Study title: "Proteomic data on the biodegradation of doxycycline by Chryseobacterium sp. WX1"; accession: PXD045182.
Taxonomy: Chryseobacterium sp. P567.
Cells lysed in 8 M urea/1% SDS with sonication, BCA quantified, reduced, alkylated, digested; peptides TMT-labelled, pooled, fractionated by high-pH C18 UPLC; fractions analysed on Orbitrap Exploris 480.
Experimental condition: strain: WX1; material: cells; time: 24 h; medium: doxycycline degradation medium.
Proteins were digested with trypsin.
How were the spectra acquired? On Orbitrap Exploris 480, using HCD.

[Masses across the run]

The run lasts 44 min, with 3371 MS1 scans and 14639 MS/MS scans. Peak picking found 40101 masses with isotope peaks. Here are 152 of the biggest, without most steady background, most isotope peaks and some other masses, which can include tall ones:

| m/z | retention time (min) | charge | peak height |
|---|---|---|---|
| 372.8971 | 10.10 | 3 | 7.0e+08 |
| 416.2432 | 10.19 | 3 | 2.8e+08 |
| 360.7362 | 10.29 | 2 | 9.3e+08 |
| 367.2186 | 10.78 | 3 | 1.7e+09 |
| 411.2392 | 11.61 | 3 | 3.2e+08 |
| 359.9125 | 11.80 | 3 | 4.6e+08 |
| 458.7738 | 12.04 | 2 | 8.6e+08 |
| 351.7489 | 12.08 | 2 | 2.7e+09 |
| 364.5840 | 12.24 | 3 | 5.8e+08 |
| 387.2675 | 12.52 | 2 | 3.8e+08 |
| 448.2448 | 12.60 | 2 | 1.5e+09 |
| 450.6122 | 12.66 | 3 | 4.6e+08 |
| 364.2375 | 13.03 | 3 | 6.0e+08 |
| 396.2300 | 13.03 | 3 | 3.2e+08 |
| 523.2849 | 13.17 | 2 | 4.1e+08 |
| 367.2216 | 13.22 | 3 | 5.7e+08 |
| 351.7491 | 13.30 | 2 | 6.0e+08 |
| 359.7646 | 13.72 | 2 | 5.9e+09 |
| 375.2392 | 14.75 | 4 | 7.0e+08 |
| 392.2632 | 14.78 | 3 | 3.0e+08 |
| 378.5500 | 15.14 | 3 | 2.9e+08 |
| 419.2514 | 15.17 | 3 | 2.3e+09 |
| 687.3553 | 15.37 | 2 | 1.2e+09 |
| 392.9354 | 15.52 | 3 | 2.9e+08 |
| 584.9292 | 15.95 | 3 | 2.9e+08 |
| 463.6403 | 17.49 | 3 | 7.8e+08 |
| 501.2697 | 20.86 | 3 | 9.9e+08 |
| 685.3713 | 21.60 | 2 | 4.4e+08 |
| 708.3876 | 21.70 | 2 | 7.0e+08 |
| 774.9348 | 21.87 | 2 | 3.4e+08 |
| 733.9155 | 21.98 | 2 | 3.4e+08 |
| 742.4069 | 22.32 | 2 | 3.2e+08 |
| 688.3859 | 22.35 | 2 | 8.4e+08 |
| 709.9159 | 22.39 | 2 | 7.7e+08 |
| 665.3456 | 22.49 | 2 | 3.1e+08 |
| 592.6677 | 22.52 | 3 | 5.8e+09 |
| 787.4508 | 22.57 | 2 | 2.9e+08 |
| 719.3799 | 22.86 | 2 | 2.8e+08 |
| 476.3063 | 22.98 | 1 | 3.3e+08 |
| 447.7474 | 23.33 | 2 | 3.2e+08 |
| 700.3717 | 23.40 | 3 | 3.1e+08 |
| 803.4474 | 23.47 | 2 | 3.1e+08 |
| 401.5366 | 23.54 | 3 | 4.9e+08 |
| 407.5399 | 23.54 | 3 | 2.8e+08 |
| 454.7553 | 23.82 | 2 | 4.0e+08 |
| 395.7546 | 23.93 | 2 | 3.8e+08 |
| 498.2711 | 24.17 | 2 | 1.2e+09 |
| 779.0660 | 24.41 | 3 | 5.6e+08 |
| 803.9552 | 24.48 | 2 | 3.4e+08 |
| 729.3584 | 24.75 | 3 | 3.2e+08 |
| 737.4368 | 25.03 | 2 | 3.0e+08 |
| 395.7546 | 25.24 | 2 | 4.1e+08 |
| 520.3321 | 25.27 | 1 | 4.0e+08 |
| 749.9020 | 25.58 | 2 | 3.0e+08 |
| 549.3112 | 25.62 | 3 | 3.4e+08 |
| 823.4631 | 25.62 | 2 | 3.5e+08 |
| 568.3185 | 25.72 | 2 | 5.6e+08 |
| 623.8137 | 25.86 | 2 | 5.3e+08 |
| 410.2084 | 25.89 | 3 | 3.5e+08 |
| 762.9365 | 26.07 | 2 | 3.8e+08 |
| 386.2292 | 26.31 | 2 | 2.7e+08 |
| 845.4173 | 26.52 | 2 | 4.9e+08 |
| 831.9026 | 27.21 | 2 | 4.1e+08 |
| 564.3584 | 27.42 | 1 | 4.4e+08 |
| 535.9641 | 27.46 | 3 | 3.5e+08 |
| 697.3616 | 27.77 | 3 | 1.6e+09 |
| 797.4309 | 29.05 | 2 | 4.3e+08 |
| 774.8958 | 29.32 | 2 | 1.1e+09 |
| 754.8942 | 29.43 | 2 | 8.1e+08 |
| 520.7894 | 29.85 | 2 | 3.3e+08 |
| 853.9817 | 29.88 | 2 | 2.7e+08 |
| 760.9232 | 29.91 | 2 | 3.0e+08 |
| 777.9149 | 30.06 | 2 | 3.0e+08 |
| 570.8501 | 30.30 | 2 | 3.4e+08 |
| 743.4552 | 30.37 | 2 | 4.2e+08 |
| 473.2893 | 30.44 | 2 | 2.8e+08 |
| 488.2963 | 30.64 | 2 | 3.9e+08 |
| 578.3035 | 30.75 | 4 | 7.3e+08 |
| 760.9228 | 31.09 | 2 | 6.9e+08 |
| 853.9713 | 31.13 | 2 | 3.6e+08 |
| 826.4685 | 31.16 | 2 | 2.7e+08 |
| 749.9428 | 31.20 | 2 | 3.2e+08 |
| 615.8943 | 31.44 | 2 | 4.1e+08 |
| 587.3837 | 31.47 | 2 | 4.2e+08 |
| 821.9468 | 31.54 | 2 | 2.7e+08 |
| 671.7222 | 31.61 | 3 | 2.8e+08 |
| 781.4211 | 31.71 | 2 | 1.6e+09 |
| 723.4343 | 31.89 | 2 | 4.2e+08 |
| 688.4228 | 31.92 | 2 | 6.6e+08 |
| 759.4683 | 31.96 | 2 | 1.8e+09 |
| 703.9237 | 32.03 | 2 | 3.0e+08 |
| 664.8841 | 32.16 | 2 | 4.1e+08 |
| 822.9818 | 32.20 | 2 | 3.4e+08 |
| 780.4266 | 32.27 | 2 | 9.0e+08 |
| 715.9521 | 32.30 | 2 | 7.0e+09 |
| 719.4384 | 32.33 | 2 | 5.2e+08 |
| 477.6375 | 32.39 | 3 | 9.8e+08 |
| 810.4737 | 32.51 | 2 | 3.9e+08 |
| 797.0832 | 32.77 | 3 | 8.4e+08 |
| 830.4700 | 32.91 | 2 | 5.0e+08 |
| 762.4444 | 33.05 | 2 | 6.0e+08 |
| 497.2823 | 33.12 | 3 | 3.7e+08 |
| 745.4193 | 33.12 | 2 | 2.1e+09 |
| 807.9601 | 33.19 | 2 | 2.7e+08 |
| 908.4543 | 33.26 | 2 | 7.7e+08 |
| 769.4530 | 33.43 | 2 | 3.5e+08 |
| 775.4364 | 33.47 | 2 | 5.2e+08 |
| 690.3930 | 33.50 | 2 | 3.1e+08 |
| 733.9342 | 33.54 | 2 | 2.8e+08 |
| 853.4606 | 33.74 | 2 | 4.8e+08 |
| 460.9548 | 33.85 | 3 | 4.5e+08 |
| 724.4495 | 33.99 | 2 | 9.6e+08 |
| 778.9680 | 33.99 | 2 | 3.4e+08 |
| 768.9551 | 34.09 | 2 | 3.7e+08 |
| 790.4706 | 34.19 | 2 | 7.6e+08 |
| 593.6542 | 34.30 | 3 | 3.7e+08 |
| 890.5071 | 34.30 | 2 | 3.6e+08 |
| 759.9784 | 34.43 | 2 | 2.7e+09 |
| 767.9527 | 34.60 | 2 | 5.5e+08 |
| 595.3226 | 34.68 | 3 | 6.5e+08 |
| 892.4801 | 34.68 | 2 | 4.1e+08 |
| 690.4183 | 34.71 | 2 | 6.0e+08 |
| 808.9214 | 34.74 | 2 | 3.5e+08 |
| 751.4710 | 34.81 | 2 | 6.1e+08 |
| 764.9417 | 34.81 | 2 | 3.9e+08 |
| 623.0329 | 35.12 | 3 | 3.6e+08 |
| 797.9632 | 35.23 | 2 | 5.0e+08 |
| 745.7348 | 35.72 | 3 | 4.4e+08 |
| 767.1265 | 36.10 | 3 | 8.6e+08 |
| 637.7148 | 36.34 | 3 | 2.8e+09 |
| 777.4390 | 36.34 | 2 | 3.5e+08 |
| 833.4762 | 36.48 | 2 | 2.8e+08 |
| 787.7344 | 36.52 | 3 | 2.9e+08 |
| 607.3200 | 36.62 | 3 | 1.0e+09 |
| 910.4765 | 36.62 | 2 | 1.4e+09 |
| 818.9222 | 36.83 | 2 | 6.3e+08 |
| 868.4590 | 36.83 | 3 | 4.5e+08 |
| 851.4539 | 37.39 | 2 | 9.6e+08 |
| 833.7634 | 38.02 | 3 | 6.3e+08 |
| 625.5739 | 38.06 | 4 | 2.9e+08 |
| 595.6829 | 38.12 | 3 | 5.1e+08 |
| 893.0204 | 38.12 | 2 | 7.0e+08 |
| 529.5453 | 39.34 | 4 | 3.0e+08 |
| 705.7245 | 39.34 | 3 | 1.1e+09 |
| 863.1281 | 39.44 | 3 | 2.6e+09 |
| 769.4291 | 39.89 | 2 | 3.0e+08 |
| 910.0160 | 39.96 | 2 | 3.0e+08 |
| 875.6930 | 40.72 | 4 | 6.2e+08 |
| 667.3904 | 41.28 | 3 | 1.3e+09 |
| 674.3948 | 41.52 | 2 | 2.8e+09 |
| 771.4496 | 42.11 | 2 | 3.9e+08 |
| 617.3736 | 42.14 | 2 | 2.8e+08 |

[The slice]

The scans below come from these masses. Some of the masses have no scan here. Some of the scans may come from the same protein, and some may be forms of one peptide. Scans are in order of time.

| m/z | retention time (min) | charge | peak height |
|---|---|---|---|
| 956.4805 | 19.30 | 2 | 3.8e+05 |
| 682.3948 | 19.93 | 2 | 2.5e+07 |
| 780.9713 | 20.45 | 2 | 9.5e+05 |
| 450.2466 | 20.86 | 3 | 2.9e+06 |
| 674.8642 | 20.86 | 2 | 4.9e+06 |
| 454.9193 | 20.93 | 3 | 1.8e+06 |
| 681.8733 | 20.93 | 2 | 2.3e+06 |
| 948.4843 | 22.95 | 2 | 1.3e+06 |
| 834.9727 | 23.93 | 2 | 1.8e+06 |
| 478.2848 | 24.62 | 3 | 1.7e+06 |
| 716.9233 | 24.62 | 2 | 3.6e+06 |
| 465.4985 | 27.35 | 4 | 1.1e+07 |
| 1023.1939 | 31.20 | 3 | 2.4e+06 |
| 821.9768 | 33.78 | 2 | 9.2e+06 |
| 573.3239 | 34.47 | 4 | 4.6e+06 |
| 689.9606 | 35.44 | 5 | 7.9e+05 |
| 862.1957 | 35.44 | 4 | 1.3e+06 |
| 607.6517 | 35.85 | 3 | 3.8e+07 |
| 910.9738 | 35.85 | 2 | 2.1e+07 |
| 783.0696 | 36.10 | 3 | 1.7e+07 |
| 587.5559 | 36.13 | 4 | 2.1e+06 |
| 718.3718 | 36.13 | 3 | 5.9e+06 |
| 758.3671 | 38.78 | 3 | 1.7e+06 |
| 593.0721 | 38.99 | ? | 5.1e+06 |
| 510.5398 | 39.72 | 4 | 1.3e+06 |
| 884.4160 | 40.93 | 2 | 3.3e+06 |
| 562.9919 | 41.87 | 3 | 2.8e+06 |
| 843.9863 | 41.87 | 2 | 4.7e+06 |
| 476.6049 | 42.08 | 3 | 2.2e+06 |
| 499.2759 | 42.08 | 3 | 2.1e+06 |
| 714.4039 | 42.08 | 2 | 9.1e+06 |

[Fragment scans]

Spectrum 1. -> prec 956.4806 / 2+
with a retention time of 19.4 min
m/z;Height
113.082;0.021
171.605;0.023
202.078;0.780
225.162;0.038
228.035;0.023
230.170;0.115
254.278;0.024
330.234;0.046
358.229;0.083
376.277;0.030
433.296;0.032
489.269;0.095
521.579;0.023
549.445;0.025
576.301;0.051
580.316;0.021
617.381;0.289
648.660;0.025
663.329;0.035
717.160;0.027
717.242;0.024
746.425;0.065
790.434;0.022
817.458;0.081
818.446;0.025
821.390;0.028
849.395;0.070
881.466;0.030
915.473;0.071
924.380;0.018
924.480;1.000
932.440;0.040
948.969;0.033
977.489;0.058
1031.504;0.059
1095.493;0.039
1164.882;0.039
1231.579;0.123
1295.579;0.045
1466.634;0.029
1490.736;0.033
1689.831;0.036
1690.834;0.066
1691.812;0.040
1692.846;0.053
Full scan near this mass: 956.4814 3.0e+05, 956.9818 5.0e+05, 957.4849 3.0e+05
Leading candidate: (tmt)-QMSSGEM(ox)VAEPSGK(tmt) 0.99
Source protein: Chaperone protein DnaJ (dnaJ, A0A1Z3VXR9, Chryseobacterium indologenes)
Fragment matches:
mz,ion
230.170,cleaved tag
330.234,a1+
358.229,b1+
376.277,y1+
433.296,y2+
489.269,b2+
576.301,b3+
617.381,y4+
663.329,b4+
746.425,y5+
817.458,y6+
849.395,b6+
924.480,p-CH4SO++
1031.504,b8-CH4SO+
1095.493,b8+
1231.579,b10-CH4SO+
1295.579,b10+
1490.736,y13-CH4SO+

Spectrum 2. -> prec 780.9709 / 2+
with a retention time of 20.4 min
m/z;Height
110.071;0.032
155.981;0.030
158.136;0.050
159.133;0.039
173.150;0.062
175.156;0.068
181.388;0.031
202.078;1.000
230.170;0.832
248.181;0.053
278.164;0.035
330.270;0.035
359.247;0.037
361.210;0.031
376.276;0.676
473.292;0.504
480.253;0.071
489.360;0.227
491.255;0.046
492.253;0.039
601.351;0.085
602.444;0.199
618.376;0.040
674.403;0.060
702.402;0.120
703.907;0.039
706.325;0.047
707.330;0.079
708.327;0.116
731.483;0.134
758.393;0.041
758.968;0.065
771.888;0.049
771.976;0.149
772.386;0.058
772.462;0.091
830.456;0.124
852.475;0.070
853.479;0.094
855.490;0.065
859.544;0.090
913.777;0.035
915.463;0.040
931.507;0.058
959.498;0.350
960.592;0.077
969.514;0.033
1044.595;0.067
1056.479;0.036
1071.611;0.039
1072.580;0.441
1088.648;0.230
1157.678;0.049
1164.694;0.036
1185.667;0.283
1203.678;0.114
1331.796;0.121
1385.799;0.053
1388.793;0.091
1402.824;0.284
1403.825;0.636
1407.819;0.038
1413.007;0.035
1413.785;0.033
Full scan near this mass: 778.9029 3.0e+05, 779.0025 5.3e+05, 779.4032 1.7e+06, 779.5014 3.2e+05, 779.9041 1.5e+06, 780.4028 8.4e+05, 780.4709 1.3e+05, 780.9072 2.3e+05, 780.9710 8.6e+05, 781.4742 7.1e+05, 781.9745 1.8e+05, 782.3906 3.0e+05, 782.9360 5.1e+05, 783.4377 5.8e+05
Leading candidate: K(tmt)DQTQELIK(tmt) 0.95
Source protein: TetR/AcrR family transcriptional regulator (EU348_15820, A0A411DQC8, Chryseobacterium indologenes)
Fragment matches:
mz,ion
230.170,cleaved tag
330.270,a1+
359.247,y1-NH3+
376.276,y1+
473.292,b2+
480.253,b6++
489.360,y2+
601.351,b3+
602.444,y3+
674.403,a4+
702.402,b4+
731.483,y4+
772.462,p-NH3++
830.456,b5+
859.544,y5+
931.507,a6+
959.498,b6+
960.592,y6+
1044.595,a7+
1072.580,b7+
1088.648,y7+
1157.678,a8+
1185.667,b8+
1203.678,y8+

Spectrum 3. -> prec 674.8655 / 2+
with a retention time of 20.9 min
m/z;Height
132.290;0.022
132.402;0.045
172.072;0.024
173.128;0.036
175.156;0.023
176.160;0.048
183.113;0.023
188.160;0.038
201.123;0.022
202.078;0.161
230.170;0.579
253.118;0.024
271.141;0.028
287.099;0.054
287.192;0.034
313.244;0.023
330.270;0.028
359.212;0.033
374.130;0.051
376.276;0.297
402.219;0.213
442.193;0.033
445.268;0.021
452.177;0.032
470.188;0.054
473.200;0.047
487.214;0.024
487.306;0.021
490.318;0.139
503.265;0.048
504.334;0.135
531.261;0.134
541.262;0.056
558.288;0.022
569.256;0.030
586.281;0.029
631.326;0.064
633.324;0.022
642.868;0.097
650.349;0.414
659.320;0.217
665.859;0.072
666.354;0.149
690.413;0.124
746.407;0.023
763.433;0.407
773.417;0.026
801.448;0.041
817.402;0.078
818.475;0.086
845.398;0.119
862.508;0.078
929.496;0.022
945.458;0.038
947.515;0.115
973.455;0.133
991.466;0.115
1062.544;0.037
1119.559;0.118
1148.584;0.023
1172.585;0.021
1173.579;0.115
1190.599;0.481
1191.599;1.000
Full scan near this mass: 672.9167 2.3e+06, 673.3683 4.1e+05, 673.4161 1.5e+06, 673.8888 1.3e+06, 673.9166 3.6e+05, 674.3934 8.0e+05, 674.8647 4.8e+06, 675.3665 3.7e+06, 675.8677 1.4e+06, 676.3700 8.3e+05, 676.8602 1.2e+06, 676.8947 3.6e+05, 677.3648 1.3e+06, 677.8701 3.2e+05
Leading candidate: (tmt)-GDEQWQK(tmt) 0.99
Source protein: T9SS type A sorting domain-containing protein (EU348_04540, A0A411DJF3, Chryseobacterium indologenes)
Fragment matches:
mz,ion
230.170,cleaved tag
287.192,b1+
376.276,y1+
402.219,b2+
487.306,y2-NH3+
503.265,a3+
504.334,y2+
531.261,b3+
631.326,a4+
659.320,b4+
665.859,p-H2O++
666.354,p-NH3++
690.413,y3+
801.448,y4-NH3+
817.402,a5+
818.475,y4+
845.398,b5+
929.496,y5-H2O+
945.458,a6+
947.515,y5+
973.455,b6+
1062.544,y6+

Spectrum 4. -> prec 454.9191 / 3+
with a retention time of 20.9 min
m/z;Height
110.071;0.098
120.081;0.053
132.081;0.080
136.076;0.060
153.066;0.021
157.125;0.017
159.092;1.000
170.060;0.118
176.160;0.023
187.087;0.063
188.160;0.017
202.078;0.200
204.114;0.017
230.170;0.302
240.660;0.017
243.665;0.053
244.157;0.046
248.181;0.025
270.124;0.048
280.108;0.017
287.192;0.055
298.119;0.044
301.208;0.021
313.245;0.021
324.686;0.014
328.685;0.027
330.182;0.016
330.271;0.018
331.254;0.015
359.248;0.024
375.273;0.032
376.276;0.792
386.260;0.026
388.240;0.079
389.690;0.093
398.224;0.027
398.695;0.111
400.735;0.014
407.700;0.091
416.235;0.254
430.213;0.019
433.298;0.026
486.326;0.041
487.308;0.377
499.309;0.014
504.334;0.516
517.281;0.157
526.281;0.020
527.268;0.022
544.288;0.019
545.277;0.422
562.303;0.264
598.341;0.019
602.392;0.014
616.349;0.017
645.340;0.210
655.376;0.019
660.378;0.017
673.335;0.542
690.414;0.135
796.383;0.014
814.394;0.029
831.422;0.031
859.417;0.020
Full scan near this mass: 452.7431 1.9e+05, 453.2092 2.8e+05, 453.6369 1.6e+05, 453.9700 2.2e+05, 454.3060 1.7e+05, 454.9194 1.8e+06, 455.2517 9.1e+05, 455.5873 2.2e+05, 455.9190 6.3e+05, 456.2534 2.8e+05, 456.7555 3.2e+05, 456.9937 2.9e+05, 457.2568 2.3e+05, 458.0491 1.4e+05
Leading candidate: (tmt)-GEEQWQK(tmt) 0.90
Source protein: a variant or close relative of T9SS type A sorting domain-containing protein (EU348_04540, A0A411DJF3, Chryseobacterium indologenes)
Fragment matches:
mz,ion
159.092,Imm-W
230.170,cleaved tag
244.157,y2-NH3++
287.192,b1+
359.248,y1-NH3+
376.276,y1+
388.240,a2+
398.224,b2-H2O+
416.235,b2+
486.326,y2-H2O+
487.308,y2-NH3+
504.334,y2+
517.281,a3+
527.268,b3-H2O+
545.277,b3+
645.340,a4+
673.335,b4+
690.414,y3+
831.422,a5+
859.417,b5+

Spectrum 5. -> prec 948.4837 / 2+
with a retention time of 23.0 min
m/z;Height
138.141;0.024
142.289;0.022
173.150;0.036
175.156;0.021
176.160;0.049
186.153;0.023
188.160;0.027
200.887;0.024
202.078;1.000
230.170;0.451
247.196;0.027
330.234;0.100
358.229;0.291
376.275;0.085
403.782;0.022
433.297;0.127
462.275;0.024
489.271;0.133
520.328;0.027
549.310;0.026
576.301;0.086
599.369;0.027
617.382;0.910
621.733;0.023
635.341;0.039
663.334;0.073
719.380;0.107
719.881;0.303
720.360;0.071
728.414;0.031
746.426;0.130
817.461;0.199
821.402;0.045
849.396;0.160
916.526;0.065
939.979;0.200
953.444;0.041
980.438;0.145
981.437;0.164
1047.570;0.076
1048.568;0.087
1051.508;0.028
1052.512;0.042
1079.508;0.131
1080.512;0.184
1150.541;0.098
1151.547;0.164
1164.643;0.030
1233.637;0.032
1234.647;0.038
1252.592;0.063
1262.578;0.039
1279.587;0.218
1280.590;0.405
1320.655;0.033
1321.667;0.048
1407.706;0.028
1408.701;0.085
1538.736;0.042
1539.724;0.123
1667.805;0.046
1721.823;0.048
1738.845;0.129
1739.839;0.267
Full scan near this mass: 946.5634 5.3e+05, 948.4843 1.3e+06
Against scan 1, the neutral mass is about 15.99 Da lighter. Shared peaks include scan 1's b3+, b4+, b6+, y1+, y2+, y4+, y5+ and y6+. Moved by the same mass: scan 1's b8+ to 1079.508, b10+ to 1279.587.
Leading candidate: (tmt)-QMSSGEMVAEPSGK(tmt) 0.99
Source protein: Chaperone protein DnaJ (dnaJ, A0A1Z3VXR9, Chryseobacterium indologenes)
Fragment matches:
mz,ion
230.170,cleaved tag
330.234,a1+
358.229,b1+
376.275,y1+
433.297,y2+
489.271,b2+
520.328,y3+
576.301,b3+
599.369,y4-H2O+
617.382,y4+
635.341,a4+
663.334,b4+
720.360,b5+
728.414,y5-H2O+
746.426,y5+
817.461,y6+
821.402,a6+
849.396,b6+
916.526,y7+
939.979,p-NH3++
980.438,b7+
981.437,b7+ iso1
1047.570,y8+
1048.568,y8+ iso1
1051.508,a8+
1079.508,b8+
1150.541,b9+
1233.637,y10+
1234.647,y10+ iso1
1279.587,b10+
1320.655,y11+
1321.667,y11+ iso1
1407.706,y12+
1538.736,y13+

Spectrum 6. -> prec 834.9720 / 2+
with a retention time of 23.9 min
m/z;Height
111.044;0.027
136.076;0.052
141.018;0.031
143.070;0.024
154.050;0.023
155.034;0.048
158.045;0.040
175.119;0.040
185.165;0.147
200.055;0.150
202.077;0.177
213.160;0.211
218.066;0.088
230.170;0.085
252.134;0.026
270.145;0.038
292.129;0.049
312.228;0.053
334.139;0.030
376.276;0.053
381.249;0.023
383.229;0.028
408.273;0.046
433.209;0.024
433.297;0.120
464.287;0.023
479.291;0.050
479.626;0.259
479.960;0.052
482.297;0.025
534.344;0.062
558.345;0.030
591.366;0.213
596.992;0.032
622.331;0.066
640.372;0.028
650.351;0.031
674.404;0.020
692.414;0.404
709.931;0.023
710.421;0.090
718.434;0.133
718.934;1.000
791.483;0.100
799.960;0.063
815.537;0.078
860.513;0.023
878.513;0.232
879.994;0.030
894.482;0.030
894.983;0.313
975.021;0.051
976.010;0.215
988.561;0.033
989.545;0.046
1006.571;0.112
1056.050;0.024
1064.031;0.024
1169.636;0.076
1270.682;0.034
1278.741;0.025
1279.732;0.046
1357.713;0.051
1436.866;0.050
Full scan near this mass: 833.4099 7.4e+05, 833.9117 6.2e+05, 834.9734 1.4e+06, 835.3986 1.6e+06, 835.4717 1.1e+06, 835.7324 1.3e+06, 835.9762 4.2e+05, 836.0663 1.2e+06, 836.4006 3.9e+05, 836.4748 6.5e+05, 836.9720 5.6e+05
Leading candidate: VIVSTYQSVTGTGK(tmt) 0.99
Source protein: Aspartate-semialdehyde dehydrogenase (asd, A0AAD0YXN7, Chryseobacterium indologenes)
Fragment matches:
mz,ion
136.076,Imm-Y
185.165,a2+
213.160,b2+
230.170,cleaved tag
312.228,b3+
376.276,y1+
381.249,b4-H2O+
433.297,y2+
482.297,b5-H2O+
534.344,y3+
591.366,y4+
674.404,y5-H2O+
692.414,y5+
791.483,y6+
878.513,y7+
988.561,y8-H2O+
989.545,y8-NH3+
1006.571,y8+
1169.636,y9+
1270.682,y10+
1357.713,y11+

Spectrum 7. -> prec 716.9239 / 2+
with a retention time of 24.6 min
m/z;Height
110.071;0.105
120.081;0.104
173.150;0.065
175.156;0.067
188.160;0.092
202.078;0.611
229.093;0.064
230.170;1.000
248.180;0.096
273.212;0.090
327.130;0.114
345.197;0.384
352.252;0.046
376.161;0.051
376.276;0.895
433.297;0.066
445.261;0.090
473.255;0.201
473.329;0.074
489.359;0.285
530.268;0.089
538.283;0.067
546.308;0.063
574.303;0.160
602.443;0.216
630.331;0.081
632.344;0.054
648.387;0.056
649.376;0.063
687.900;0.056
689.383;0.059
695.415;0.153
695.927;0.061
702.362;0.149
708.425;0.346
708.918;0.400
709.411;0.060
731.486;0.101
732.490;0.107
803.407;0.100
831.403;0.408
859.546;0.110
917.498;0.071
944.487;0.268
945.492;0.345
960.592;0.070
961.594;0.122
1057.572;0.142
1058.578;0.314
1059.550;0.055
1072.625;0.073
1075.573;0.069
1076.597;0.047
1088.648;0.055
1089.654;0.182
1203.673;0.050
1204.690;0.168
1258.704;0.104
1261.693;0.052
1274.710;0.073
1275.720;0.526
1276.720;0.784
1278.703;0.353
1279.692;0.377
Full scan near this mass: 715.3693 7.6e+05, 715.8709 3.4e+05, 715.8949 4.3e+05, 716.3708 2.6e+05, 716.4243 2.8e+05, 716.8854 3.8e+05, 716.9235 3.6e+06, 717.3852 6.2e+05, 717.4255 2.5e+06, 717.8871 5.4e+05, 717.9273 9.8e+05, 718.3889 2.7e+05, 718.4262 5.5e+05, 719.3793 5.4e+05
Against scan 2, the neutral mass is about 128.09 Da lighter. Recurring here: scan 2's y1+, y2+, y3+, y4+, y5+, y6+ and y7+. Shifted by that mass: scan 2's b2+ to 345.197 (b1+ here), b3+ to 473.255 (b2+ here), b4+ to 574.303 (b3+ here), b5+ to 702.362 (b4+ here), b6+ to 831.403 (b5+ here).
Leading candidate: (tmt)-DQTQELIK(tmt) 0.99
Source protein: TetR/AcrR family transcriptional regulator (EU348_15820, A0A411DQC8, Chryseobacterium indologenes)
Fragment matches:
mz,ion
230.170,cleaved tag
345.197,b1+
376.276,y1+
445.261,a2+
473.255,b2+
489.359,y2+
546.308,a3+
574.303,b3+
602.443,y3+
702.362,b4+
731.486,y4+
803.407,a5+
831.403,b5+
859.546,y5+
944.487,b6+
960.592,y6+
1057.572,b7+
1088.648,y7+

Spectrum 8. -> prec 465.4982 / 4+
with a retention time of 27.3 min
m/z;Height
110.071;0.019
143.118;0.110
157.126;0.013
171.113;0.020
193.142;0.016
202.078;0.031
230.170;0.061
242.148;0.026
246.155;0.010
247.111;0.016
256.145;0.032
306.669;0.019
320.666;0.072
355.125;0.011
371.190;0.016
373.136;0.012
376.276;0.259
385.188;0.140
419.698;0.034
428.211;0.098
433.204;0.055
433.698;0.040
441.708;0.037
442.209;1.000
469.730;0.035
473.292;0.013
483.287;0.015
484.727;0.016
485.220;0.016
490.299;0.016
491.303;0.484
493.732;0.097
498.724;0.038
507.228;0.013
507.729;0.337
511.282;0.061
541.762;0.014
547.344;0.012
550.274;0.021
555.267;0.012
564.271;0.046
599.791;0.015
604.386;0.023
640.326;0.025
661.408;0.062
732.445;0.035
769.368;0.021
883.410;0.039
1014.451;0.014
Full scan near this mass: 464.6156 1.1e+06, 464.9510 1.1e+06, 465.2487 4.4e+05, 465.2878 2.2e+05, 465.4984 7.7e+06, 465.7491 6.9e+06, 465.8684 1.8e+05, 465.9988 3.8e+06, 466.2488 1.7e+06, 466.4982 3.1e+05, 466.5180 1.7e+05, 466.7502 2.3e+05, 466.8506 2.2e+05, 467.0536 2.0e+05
Leading candidate: (tmt)-SGHEENMLAGIDK(tmt) 0.99
Source protein: Octanoyltransferase (lipB, A0A411DLQ5, Chryseobacterium indologenes)
Fragment matches:
mz,ion
110.071,Imm-H
143.118,int GI-CO
171.113,int GI
230.170,cleaved tag
242.148,int LAG
246.155,y2++
256.145,b3++
320.666,b4++
355.125,int EEN-H2O
373.136,int EEN
376.276,y1+
385.188,b5++
433.204,b6-H2O++
433.698,b6-NH3++
442.209,b6++
473.292,y2-H2O+
483.287,a3+
491.303,y2+
498.724,b7-H2O++
507.729,b7++
511.282,b3+
555.267,b8-H2O++
564.271,b8++
599.791,b9++
604.386,y3+
640.326,b4+
661.408,y4+
732.445,y5+
769.368,b5+
883.410,b6+
1014.451,b7+

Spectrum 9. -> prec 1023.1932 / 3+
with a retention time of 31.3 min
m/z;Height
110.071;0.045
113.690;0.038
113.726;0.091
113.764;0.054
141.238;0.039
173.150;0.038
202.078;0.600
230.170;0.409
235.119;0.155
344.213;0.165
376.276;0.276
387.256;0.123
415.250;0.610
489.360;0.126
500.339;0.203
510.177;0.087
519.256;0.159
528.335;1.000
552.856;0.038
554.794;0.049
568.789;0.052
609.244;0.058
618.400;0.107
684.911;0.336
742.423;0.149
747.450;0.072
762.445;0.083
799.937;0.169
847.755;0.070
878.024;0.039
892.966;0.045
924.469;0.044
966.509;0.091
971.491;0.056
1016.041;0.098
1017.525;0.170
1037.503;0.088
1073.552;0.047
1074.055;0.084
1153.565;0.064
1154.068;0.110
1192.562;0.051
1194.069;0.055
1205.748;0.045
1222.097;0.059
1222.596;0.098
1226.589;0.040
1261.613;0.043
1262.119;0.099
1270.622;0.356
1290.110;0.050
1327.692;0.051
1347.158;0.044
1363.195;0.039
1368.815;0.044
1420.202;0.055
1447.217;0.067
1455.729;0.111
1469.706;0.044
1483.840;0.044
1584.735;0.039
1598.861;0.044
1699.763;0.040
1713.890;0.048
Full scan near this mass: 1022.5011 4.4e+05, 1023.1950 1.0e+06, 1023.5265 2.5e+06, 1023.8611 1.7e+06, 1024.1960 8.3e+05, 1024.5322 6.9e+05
Leading candidate: (tmt)-NALPHC(cam)DVFADDDYTK(tmt)EEIK(tmt) 0.99
Source protein: Aspartate-semialdehyde dehydrogenase (asd, A0AAD0YXN7, Chryseobacterium indologenes)
Fragment matches:
mz,ion
110.071,Imm-H
230.170,cleaved tag
235.119,int PH
344.213,b1+
376.276,y1+
387.256,a2+
415.250,b2+
489.360,y2+
500.339,a3+
510.177,int PHC(cam)D
519.256,b7++
528.335,b3+
552.856,y5++
568.789,b8++
609.244,int PHC(cam)DV
618.400,y3+
684.911,y7++
742.423,y8++
747.450,y4+
762.445,b5+
799.937,y9++
892.966,y11++
966.509,y12++
1016.041,y13++
1017.525,p-NH3+++
1037.503,b7+
1073.552,y14++
1074.055,y14++ iso1
1153.565,y15++
1154.068,y15++ iso1
1205.748,y6+
1222.097,y16++
1222.596,y16++ iso1
1261.613,y17-H2O++
1262.119,y17-NH3++
1270.622,y17++
1290.110,b18++
1368.815,y7+
1469.706,b11+
1483.840,y8+
1584.735,b12+
1598.861,y9+
1699.763,b13+
1713.890,y10+

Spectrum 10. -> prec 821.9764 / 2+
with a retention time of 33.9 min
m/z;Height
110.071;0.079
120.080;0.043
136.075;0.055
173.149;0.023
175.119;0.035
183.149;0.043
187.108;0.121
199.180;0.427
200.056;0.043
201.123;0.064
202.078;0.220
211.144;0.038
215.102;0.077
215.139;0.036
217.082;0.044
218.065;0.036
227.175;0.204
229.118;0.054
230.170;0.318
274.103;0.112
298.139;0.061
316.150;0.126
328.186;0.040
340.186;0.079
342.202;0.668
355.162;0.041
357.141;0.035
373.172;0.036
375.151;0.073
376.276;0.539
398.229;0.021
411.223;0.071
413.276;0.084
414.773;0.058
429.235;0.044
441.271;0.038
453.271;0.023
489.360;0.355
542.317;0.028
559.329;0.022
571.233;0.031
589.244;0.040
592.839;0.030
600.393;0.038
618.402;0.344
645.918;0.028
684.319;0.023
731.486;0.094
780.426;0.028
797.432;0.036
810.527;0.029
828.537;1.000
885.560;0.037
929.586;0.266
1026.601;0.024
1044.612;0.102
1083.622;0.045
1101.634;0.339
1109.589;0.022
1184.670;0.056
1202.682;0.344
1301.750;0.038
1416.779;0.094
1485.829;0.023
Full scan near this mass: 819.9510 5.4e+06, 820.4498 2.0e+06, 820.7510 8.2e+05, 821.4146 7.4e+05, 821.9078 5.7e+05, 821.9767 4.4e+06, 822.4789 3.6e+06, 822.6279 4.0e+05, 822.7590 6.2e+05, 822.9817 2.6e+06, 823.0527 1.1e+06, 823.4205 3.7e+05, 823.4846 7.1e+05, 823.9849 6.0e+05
Leading candidate: IIDVTGSEPIEIK(tmt) 0.99
Source protein: a variant or close relative of 2,3,4,5-tetrahydropyridine-2,6-dicarboxylate N-succinyltransferase (EU348_22280, A0A411DTN9, Chryseobacterium indologenes)
Fragment matches:
mz,ion
183.149,int PI-CO
187.108,int DV-CO
199.180,a2+
201.123,int VT
211.144,int PI
215.102,int DV
217.082,int SE
227.175,b2+
229.118,int ID
230.170,cleaved tag
274.103,int GSE
298.139,int DVT-H2O
316.150,int DVT
328.186,int IDV
340.186,int EPI
342.202,b3+
373.172,int DVTG
375.151,int TGSE
376.276,y1+
413.276,a4+
429.235,int IDVT
441.271,b4+
453.271,int PIEI
489.360,y2+
542.317,b5+
592.839,y9-H2O++
600.393,y3-H2O+
618.402,y3+
731.486,y4+
810.527,y5-H2O+
828.537,y5+
1026.601,y7-H2O+
1044.612,y7+
1083.622,y8-H2O+
1101.634,y8+
1184.670,y9-H2O+
1202.682,y9+
1301.750,y10+
1416.779,y11+

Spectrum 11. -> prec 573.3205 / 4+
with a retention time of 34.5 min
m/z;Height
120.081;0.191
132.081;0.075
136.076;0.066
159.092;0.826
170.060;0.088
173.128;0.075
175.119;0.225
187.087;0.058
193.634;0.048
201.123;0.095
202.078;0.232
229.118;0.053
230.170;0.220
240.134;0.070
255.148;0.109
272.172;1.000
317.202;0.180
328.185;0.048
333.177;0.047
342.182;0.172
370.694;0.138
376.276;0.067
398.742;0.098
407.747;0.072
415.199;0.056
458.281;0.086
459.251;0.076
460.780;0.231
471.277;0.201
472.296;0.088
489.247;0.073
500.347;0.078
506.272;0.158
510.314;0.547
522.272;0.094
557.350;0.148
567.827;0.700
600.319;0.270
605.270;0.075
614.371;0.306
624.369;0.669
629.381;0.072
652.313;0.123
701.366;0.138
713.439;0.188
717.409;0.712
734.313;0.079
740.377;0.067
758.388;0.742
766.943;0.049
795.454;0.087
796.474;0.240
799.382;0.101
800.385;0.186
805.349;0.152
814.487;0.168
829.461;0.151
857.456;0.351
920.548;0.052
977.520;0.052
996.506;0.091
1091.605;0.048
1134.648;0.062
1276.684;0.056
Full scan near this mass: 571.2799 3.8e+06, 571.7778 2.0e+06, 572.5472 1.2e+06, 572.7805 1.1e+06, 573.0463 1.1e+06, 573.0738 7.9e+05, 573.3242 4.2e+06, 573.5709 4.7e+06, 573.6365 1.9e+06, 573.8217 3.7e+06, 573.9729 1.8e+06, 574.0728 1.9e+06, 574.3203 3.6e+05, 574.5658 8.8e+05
Leading candidate: (tmt)-SPGETGVWLDVGK(tmt)PYAR 0.99
Source protein: Octanoyltransferase (lipB, A0A411DLQ5, Chryseobacterium indologenes)
Fragment matches:
mz,ion
136.076,Imm-Y
159.092,Imm-W
175.119,y1+
201.123,int LD-CO
229.118,int LD
230.170,cleaved tag
317.202,b1+
328.185,int LDV
415.199,int WLD
460.780,y6++
471.277,b3+
489.247,y4-NH3+
506.272,y4+
510.314,y7++
567.827,y8++
600.319,b4+
624.369,y9++
629.381,int DVGK(tmt)
701.366,b5+
717.409,y10++
740.377,b6-H2O+
758.388,b6+
766.943,y11++
795.454,y12++
829.461,a7+
857.456,b7+
920.548,y6+
1134.648,y8+

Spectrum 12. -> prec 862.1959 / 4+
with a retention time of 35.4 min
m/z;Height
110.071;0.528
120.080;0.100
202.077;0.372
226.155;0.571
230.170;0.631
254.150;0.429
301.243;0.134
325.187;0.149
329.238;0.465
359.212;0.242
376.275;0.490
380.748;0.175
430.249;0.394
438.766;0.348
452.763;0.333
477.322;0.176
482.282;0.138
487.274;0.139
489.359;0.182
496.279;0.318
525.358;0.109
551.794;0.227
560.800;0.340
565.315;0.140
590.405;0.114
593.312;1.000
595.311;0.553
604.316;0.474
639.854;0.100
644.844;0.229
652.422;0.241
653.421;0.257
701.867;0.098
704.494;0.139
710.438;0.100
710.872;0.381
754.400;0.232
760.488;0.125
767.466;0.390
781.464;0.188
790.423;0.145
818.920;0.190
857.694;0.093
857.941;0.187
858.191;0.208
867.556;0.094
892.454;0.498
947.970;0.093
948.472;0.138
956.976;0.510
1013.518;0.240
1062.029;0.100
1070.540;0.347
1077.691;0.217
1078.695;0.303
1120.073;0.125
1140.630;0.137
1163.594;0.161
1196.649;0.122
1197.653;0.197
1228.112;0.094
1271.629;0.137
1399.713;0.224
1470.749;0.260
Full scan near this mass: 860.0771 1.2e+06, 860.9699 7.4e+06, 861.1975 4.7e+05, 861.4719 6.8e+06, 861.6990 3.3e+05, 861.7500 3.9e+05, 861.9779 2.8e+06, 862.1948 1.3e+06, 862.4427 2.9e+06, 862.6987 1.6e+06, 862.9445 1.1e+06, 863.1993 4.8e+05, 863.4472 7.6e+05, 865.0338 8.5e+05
Leading candidate: (tmt)-VPVQGGHSESVNIEFENEFELDEVRK(tmt) 0.99
Source protein: Aspartate-semialdehyde dehydrogenase (asd, A0AAD0YXN7, Chryseobacterium indologenes)
Fragment matches:
mz,ion
110.071,Imm-H
120.080,Imm-F
230.170,cleaved tag
301.243,a1+
325.187,int PVQ
329.238,b1+
376.275,y1+
380.748,y4++
452.763,b7++
487.274,b8-H2O++
496.279,b8++
525.358,b3+
551.794,b9-H2O++
560.800,b9++
595.311,y12+++
604.316,b10++
644.844,b11-H2O++
653.421,b4+
701.867,b12-H2O++
710.438,b5+
710.872,b12++
754.400,y10++
760.488,y4+
767.466,b6+
818.920,y11++
857.694,p-H2O++++
857.941,p-NH3++++
858.191,p-NH3++++ iso1
892.454,y12++
947.970,y13-H2O++
948.472,y13-NH3++
956.976,y13++
1013.518,y14++
1062.029,y15-NH3++
1070.540,y15++
1120.073,y16++
1163.594,y17++
1228.112,y18++
1271.629,y19++

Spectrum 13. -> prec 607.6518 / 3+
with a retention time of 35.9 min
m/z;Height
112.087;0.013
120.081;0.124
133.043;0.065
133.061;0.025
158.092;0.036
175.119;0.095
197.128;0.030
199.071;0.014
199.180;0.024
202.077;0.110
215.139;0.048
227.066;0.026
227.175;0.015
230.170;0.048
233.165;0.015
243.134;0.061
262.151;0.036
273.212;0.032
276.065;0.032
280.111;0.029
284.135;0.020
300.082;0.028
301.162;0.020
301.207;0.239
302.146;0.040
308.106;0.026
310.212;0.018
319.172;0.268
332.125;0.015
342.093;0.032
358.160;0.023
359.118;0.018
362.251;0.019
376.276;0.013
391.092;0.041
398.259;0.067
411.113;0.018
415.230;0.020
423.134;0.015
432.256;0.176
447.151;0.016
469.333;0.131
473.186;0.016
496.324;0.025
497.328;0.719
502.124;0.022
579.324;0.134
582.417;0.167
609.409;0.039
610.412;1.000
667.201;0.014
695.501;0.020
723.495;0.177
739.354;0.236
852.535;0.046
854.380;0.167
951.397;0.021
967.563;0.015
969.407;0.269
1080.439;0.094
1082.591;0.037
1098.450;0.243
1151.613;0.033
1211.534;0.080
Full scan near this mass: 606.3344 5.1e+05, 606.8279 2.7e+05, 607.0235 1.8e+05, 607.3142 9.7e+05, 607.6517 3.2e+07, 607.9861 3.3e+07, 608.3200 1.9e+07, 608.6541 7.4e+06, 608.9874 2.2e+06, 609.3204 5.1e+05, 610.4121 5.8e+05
Leading candidate: (tmt)-APVIIEDDC(cam)FIGSR 0.99
Source protein: 2,3,4,5-tetrahydropyridine-2,6-dicarboxylate N-succinyltransferase (EU348_22280, A0A411DTN9, Chryseobacterium indologenes)
Fragment matches:
mz,ion
112.087,Imm-R-NH3
120.081,Imm-F
133.043,Imm-C(cam)
158.092,y1-NH3+
175.119,y1+
197.128,int PV
199.180,int II-CO
215.139,int IE-CO
227.175,int II
230.170,cleaved tag
243.134,int IE
262.151,y2+
273.212,a1+
276.065,int DC(cam)
280.111,int C(cam)F-CO
301.162,y3-H2O+
301.207,b1+
302.146,y3-NH3+
308.106,int C(cam)F
310.212,int PVI
319.172,y3+
358.160,int IED
391.092,int DDC(cam)
398.259,b2+
415.230,y4-NH3+
423.134,int DC(cam)F
432.256,y4+
469.333,a3+
473.186,int IEDD
497.328,b3+
579.324,y5+
582.417,a4+
610.412,b4+
695.501,a5+
723.495,b5+
739.354,y6+
852.535,b6+
854.380,y7+
951.397,y8-H2O+
967.563,b7+
969.407,y8+
1080.439,y9-H2O+
1082.591,b8+
1098.450,y9+
1211.534,y10+

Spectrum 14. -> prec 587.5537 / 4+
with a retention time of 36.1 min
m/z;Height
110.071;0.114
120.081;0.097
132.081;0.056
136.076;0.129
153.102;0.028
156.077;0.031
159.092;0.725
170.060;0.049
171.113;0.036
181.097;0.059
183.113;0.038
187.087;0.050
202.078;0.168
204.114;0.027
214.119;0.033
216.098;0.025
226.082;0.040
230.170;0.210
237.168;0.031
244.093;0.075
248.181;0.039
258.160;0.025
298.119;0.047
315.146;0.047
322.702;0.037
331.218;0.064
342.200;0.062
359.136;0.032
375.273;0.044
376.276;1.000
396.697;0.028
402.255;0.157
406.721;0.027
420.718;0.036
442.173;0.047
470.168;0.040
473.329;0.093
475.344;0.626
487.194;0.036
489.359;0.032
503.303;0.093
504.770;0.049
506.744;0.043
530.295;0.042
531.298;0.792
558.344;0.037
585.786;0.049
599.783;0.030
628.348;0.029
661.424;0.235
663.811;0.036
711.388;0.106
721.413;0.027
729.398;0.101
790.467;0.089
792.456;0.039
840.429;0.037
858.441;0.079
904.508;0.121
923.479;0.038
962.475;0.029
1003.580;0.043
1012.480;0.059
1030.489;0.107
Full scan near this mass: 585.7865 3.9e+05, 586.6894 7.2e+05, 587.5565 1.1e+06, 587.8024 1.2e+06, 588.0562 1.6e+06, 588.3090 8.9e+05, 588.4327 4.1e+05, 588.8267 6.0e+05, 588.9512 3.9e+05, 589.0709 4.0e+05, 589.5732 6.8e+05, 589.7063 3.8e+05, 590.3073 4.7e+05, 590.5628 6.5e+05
Leading candidate: (tmt)-TAEPTEN(deam)GWQVNEWVK(tmt) 0.95
Source protein: a variant or close relative of 2,3,4,5-tetrahydropyridine-2,6-dicarboxylate N-succinyltransferase (EU348_22280, A0A411DTN9, Chryseobacterium indologenes)
Fragment matches:
mz,ion
159.092,Imm-W
214.119,int VN
216.098,int NE-CO
226.082,int NE-H2O
230.170,cleaved tag
244.093,int NE
315.146,int WQ
322.702,y3-NH3++
331.218,b1+
359.136,int N(deam)GW
376.276,y1+
402.255,b2+
475.344,y2+
487.194,int N(deam)GWQ
503.303,a3+
531.298,b3+
628.348,b4+
661.424,y3+
711.388,b5-H2O+
729.398,b5+
790.467,y4+
840.429,b6-H2O+
858.441,b6+
904.508,y5+
1003.580,y6+
1012.480,b8-H2O+
1030.489,b8+

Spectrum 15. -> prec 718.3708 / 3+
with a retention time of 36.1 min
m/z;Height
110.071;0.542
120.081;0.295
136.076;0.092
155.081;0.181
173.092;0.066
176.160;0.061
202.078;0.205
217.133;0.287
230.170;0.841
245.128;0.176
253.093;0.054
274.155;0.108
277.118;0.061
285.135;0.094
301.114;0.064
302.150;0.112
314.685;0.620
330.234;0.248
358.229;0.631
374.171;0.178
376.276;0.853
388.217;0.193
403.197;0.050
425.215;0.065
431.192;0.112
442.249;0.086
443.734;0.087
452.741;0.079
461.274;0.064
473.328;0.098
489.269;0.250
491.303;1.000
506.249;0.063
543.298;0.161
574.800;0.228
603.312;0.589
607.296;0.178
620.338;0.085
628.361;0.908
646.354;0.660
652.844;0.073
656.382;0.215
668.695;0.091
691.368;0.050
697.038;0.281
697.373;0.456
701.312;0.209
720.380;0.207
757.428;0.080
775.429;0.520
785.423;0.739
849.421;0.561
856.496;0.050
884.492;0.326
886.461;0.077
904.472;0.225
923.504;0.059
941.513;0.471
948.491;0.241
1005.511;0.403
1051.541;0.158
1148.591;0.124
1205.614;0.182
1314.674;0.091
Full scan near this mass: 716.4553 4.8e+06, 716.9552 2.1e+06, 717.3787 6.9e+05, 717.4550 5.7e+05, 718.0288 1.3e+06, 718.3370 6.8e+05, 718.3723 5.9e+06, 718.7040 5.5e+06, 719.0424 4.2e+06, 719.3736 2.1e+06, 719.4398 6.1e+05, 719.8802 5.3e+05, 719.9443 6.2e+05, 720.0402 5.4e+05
Leading candidate: (tmt)-M(ox)ETIEVGPFEFHDK(tmt) 0.99
Source protein: 2,3,4,5-tetrahydropyridine-2,6-dicarboxylate N-succinyltransferase (EU348_22280, A0A411DTN9, Chryseobacterium indologenes)
Fragment matches:
mz,ion
110.071,Imm-H
120.081,Imm-F
155.081,int GP
217.133,int PF-CO
230.170,cleaved tag
245.128,int PF
253.093,int HD
277.118,int FE
285.135,int FH
302.150,int GPF
314.685,y3++
374.171,int PFE
376.276,y1+
388.217,y4++
431.192,int GPFE
442.249,b2-CH4SO+
443.734,y5-H2O++
452.741,y5++
491.303,y2+
506.249,b2+
543.298,b3-CH4SO+
574.800,y7++
603.312,y8++
607.296,b3+
628.361,y3+
652.844,y9++
656.382,b4-CH4SO+
697.038,p-CH4SO+++
697.373,p-CH4SO+++ iso1
720.380,b4+
775.429,y4+
785.423,b5-CH4SO+
849.421,b5+
884.492,b6-CH4SO+
886.461,y5-H2O+
904.472,y5+
941.513,b7-CH4SO+
948.491,b6+
1005.511,b7+
1051.541,y6+
1148.591,y7+
1205.614,y8+
1314.674,b10-CH4SO+

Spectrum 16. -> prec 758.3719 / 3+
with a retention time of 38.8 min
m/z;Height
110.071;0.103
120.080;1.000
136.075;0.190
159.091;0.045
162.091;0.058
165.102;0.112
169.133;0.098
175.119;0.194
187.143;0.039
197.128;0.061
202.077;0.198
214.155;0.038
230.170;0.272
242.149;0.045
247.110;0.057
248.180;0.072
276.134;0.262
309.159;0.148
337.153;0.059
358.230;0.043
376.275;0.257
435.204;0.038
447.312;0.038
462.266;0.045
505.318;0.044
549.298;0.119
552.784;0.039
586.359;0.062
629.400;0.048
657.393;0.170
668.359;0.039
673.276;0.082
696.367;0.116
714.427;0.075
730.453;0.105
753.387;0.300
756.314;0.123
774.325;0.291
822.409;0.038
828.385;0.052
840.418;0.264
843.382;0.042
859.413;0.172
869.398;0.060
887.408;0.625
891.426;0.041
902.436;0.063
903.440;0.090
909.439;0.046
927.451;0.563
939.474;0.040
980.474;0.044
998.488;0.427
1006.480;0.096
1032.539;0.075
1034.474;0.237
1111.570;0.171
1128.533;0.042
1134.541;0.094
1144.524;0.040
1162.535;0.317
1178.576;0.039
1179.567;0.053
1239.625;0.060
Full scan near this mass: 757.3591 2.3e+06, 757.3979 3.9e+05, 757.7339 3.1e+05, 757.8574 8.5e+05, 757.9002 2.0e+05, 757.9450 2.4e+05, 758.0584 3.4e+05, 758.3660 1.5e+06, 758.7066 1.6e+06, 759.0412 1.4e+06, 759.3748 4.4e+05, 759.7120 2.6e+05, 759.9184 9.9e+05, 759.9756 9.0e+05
Leading candidate: EREEETIFQLASSGFSSTVR 0.99
Source protein: Prephenate dehydrogenase (EU348_16175, A0A411DQI7, Chryseobacterium indologenes)
Fragment matches:
mz,ion
120.080,Imm-F
175.119,y1+
214.155,int QL-CO
242.149,int QL
276.134,int FQ
435.204,b7-H2O++
462.266,y4+
549.298,y5+
673.276,b5+
696.367,y6+
753.387,y7+
756.314,b6-H2O+
774.325,b6+
822.409,y8-H2O+
840.418,y8+
859.413,a7+
869.398,b7-H2O+
887.408,b7+
909.439,y9-H2O+
927.451,y9+
980.474,y10-H2O+
998.488,y10+
1006.480,a8+
1034.474,b8+
1111.570,y11+
1134.541,a9+
1144.524,b9-H2O+
1162.535,b9+
1239.625,y12+

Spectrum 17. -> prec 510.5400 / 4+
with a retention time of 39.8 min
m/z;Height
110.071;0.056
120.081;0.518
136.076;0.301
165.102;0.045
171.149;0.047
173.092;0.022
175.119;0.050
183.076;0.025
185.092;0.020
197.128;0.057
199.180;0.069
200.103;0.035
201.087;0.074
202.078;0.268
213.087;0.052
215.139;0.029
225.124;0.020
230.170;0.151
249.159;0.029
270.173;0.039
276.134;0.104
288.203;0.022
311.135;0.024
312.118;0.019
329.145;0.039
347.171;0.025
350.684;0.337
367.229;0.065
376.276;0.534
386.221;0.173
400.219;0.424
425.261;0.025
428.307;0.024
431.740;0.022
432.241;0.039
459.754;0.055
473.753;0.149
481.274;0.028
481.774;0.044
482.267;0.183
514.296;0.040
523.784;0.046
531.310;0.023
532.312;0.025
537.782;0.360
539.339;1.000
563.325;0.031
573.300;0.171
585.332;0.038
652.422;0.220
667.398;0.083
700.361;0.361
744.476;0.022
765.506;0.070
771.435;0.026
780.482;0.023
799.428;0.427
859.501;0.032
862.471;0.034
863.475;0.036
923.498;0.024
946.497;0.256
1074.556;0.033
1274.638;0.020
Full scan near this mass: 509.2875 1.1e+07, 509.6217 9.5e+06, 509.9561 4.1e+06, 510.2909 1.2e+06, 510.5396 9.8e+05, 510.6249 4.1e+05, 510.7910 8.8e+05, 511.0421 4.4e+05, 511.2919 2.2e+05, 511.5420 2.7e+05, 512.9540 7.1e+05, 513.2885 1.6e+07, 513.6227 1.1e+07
Leading candidate: (tmt)-HFADVFQAELIYK(tmt) 0.65 or (tmt)-HFADVFQAELLYK(tmt) 0.35
Leucine and isoleucine cannot be told apart here.
Source protein: Octanoyltransferase (lipB, A0A411DLQ5, Chryseobacterium indologenes)
Fragment matches, assuming the first:
mz,ion
110.071,Imm-H
120.081,Imm-F
136.076,Imm-Y
173.092,int AE-CO
183.076,int AE-H2O
200.103,int QA
201.087,int AE
230.170,cleaved tag
270.173,y2++
276.134,int FQ
311.135,int QAE-H2O
329.145,int QAE
347.171,int FQA
350.684,b4++
367.229,b1+
376.276,y1+
400.219,b5++
473.753,b6++
514.296,b2+
537.782,b7++
539.339,y2+
573.300,b8++
585.332,b3+
652.422,y3+
700.361,b4+
765.506,y4+
771.435,a5+
799.428,b5+
946.497,b6+
1074.556,b7+
1274.638,b9+

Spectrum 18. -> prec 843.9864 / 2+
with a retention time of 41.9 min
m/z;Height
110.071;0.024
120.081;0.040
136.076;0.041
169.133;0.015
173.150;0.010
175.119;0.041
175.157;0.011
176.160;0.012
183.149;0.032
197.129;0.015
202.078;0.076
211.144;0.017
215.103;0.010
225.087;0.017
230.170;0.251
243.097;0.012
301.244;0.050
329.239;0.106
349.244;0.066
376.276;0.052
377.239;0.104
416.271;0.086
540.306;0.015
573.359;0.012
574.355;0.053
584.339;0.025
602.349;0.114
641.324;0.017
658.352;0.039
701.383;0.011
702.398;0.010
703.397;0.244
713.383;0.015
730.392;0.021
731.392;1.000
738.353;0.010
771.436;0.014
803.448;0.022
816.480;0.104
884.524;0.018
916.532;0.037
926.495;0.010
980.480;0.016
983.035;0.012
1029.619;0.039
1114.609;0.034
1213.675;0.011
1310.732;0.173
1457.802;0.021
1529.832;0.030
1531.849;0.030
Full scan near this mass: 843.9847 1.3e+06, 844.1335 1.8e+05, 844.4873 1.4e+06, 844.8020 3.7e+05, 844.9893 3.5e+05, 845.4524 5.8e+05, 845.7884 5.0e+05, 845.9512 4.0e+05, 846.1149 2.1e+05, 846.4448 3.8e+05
Leading candidate: (tmt)-FPVTELIPVASER 0.99
Source protein: Aspartate-semialdehyde dehydrogenase (asd, A0AAD0YXN7, Chryseobacterium indologenes)
Fragment matches:
mz,ion
120.081,Imm-F
175.119,y1+
230.170,cleaved tag
349.244,a1+
377.239,b1+
540.306,int PVTEL
573.359,b3+
641.324,y6-NH3+
658.352,y6+
771.436,y7+
803.448,b5+
884.524,y8+
916.532,b6+
1029.619,b7+
1114.609,y10+
1213.675,y11+
1310.732,y12+

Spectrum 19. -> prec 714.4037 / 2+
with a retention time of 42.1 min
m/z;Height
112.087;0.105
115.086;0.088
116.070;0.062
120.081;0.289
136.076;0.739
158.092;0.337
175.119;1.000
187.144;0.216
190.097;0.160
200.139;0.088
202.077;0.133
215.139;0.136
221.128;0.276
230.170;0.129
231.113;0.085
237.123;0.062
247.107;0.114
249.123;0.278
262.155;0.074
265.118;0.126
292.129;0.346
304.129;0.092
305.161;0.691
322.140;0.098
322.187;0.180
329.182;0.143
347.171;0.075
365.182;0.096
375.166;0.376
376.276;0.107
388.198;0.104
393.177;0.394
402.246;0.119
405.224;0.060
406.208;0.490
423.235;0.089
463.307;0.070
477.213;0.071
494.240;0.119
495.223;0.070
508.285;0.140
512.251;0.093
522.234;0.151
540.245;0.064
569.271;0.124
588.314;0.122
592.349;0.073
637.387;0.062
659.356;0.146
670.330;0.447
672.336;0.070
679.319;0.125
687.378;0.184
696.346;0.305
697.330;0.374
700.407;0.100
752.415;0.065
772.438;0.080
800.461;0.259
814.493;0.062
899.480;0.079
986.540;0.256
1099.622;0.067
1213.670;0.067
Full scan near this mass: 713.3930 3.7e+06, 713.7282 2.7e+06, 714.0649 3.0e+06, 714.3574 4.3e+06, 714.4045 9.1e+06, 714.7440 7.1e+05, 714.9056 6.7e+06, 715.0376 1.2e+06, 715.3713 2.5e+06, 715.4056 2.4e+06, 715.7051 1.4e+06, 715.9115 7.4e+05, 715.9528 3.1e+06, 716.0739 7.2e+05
Leading candidate: TLNLWIVADNLR 0.99
Source protein: Aspartate-semialdehyde dehydrogenase (asd, A0AAD0YXN7, Chryseobacterium indologenes)
Fragment matches:
mz,ion
112.087,Imm-R-NH3
158.092,y1-NH3+
175.119,y1+
187.144,a2+
215.139,b2+
329.182,b3+
402.246,y3+
588.314,y5+
687.378,y6+
800.461,y7+
986.540,y8+
1099.622,y9+
1213.670,y10+

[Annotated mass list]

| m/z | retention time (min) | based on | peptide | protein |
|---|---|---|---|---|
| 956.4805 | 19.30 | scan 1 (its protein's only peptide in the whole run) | (tmt)-QMSSGEM(ox)VAEPSGK(tmt) | dnaJ (rests on one peptide) |
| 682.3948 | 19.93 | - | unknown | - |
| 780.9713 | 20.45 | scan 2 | K(tmt)DQTQELIK(tmt) | TetR/AcrR family transcriptional regulator (A0A411DQC8) |
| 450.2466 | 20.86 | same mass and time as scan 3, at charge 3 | (tmt)-GDEQWQK(tmt) | T9SS type A sorting domain-containing protein (A0A411DJF3) |
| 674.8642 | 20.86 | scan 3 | (tmt)-GDEQWQK(tmt) | T9SS type A sorting domain-containing protein (A0A411DJF3) |
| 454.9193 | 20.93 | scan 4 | (tmt)-GEEQWQK(tmt) | a variant or close relative of T9SS type A sorting domain-containing protein (A0A411DJF3) |
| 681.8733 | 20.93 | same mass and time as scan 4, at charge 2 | (tmt)-GEEQWQK(tmt) | a variant or close relative of T9SS type A sorting domain-containing protein (A0A411DJF3) |
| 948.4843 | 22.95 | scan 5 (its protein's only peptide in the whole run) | (tmt)-QMSSGEMVAEPSGK(tmt) | dnaJ (rests on one peptide) |
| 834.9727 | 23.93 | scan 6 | VIVSTYQSVTGTGK(tmt) | asd |
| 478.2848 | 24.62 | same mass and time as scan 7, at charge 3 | (tmt)-DQTQELIK(tmt) | TetR/AcrR family transcriptional regulator (A0A411DQC8) |
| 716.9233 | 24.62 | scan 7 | (tmt)-DQTQELIK(tmt) | TetR/AcrR family transcriptional regulator (A0A411DQC8) |
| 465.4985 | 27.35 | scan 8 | (tmt)-SGHEENMLAGIDK(tmt) | lipB |
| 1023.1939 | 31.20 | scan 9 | (tmt)-NALPHC(cam)DVFADDDYTK(tmt)EEIK(tmt) | asd |
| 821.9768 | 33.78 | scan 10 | IIDVTGSEPIEIK(tmt) | a variant or close relative of 2,3,4,5-tetrahydropyridine-2,6-dicarboxylate N-succinyltransferase (A0A411DTN9) |
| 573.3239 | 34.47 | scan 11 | (tmt)-SPGETGVWLDVGK(tmt)PYAR | lipB |
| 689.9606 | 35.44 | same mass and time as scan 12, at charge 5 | (tmt)-VPVQGGHSESVNIEFENEFELDEVRK(tmt) | asd |
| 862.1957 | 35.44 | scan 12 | (tmt)-VPVQGGHSESVNIEFENEFELDEVRK(tmt) | asd |
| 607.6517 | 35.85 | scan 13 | (tmt)-APVIIEDDC(cam)FIGSR | 2,3,4,5-tetrahydropyridine-2,6-dicarboxylate N-succinyltransferase (A0A411DTN9) |
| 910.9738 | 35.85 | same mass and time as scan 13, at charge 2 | (tmt)-APVIIEDDC(cam)FIGSR | 2,3,4,5-tetrahydropyridine-2,6-dicarboxylate N-succinyltransferase (A0A411DTN9) |
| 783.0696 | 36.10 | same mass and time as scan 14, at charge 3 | (tmt)-TAEPTEN(deam)GWQVNEWVK(tmt) | a variant or close relative of 2,3,4,5-tetrahydropyridine-2,6-dicarboxylate N-succinyltransferase (A0A411DTN9) |
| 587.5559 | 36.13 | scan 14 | (tmt)-TAEPTEN(deam)GWQVNEWVK(tmt) | a variant or close relative of 2,3,4,5-tetrahydropyridine-2,6-dicarboxylate N-succinyltransferase (A0A411DTN9) |
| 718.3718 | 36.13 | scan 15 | (tmt)-M(ox)ETIEVGPFEFHDK(tmt) | 2,3,4,5-tetrahydropyridine-2,6-dicarboxylate N-succinyltransferase (A0A411DTN9) |
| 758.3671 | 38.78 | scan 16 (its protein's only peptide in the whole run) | EREEETIFQLASSGFSSTVR | Prephenate dehydrogenase (A0A411DQI7) (rests on one peptide) |
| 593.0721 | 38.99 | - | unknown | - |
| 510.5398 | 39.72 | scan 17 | (tmt)-HFADVFQAELIYK(tmt) (I or L uncertain) | lipB |
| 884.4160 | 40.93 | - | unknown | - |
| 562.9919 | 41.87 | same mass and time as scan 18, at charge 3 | (tmt)-FPVTELIPVASER | asd |
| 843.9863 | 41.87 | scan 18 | (tmt)-FPVTELIPVASER | asd |
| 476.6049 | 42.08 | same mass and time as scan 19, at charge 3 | TLNLWIVADNLR | asd |
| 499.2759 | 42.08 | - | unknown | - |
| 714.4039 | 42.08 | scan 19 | TLNLWIVADNLR | asd |

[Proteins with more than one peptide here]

- Scans 2 and 7: 2 peptides of TetR/AcrR family transcriptional regulator (EU348_15820, A0A411DQC8, Chryseobacterium indologenes). These scans cover residues 7-15 of its 197 residues.
- Scans 3 and 4: 2 peptides of T9SS type A sorting domain-containing protein (EU348_04540, A0A411DJF3, Chryseobacterium indologenes) or of its close relatives.
- Scans 6, 9, 12, 18 and 19: 5 peptides of Aspartate-semialdehyde dehydrogenase (asd, A0AAD0YXN7, Chryseobacterium indologenes). These scans cover residues 25-37, 147-160, 187-206, 229-254 and 299-310 of its 330 residues.
- Scans 8, 11 and 17: 3 peptides of Octanoyltransferase (lipB, A0A411DLQ5, Chryseobacterium indologenes). These scans cover residues 69-81, 146-162 and 230-242 of its 242 residues.
- Scans 10, 13, 14 and 15: 4 peptides of 2,3,4,5-tetrahydropyridine-2,6-dicarboxylate N-succinyltransferase (EU348_22280, A0A411DTN9, Chryseobacterium indologenes) or of its close relatives.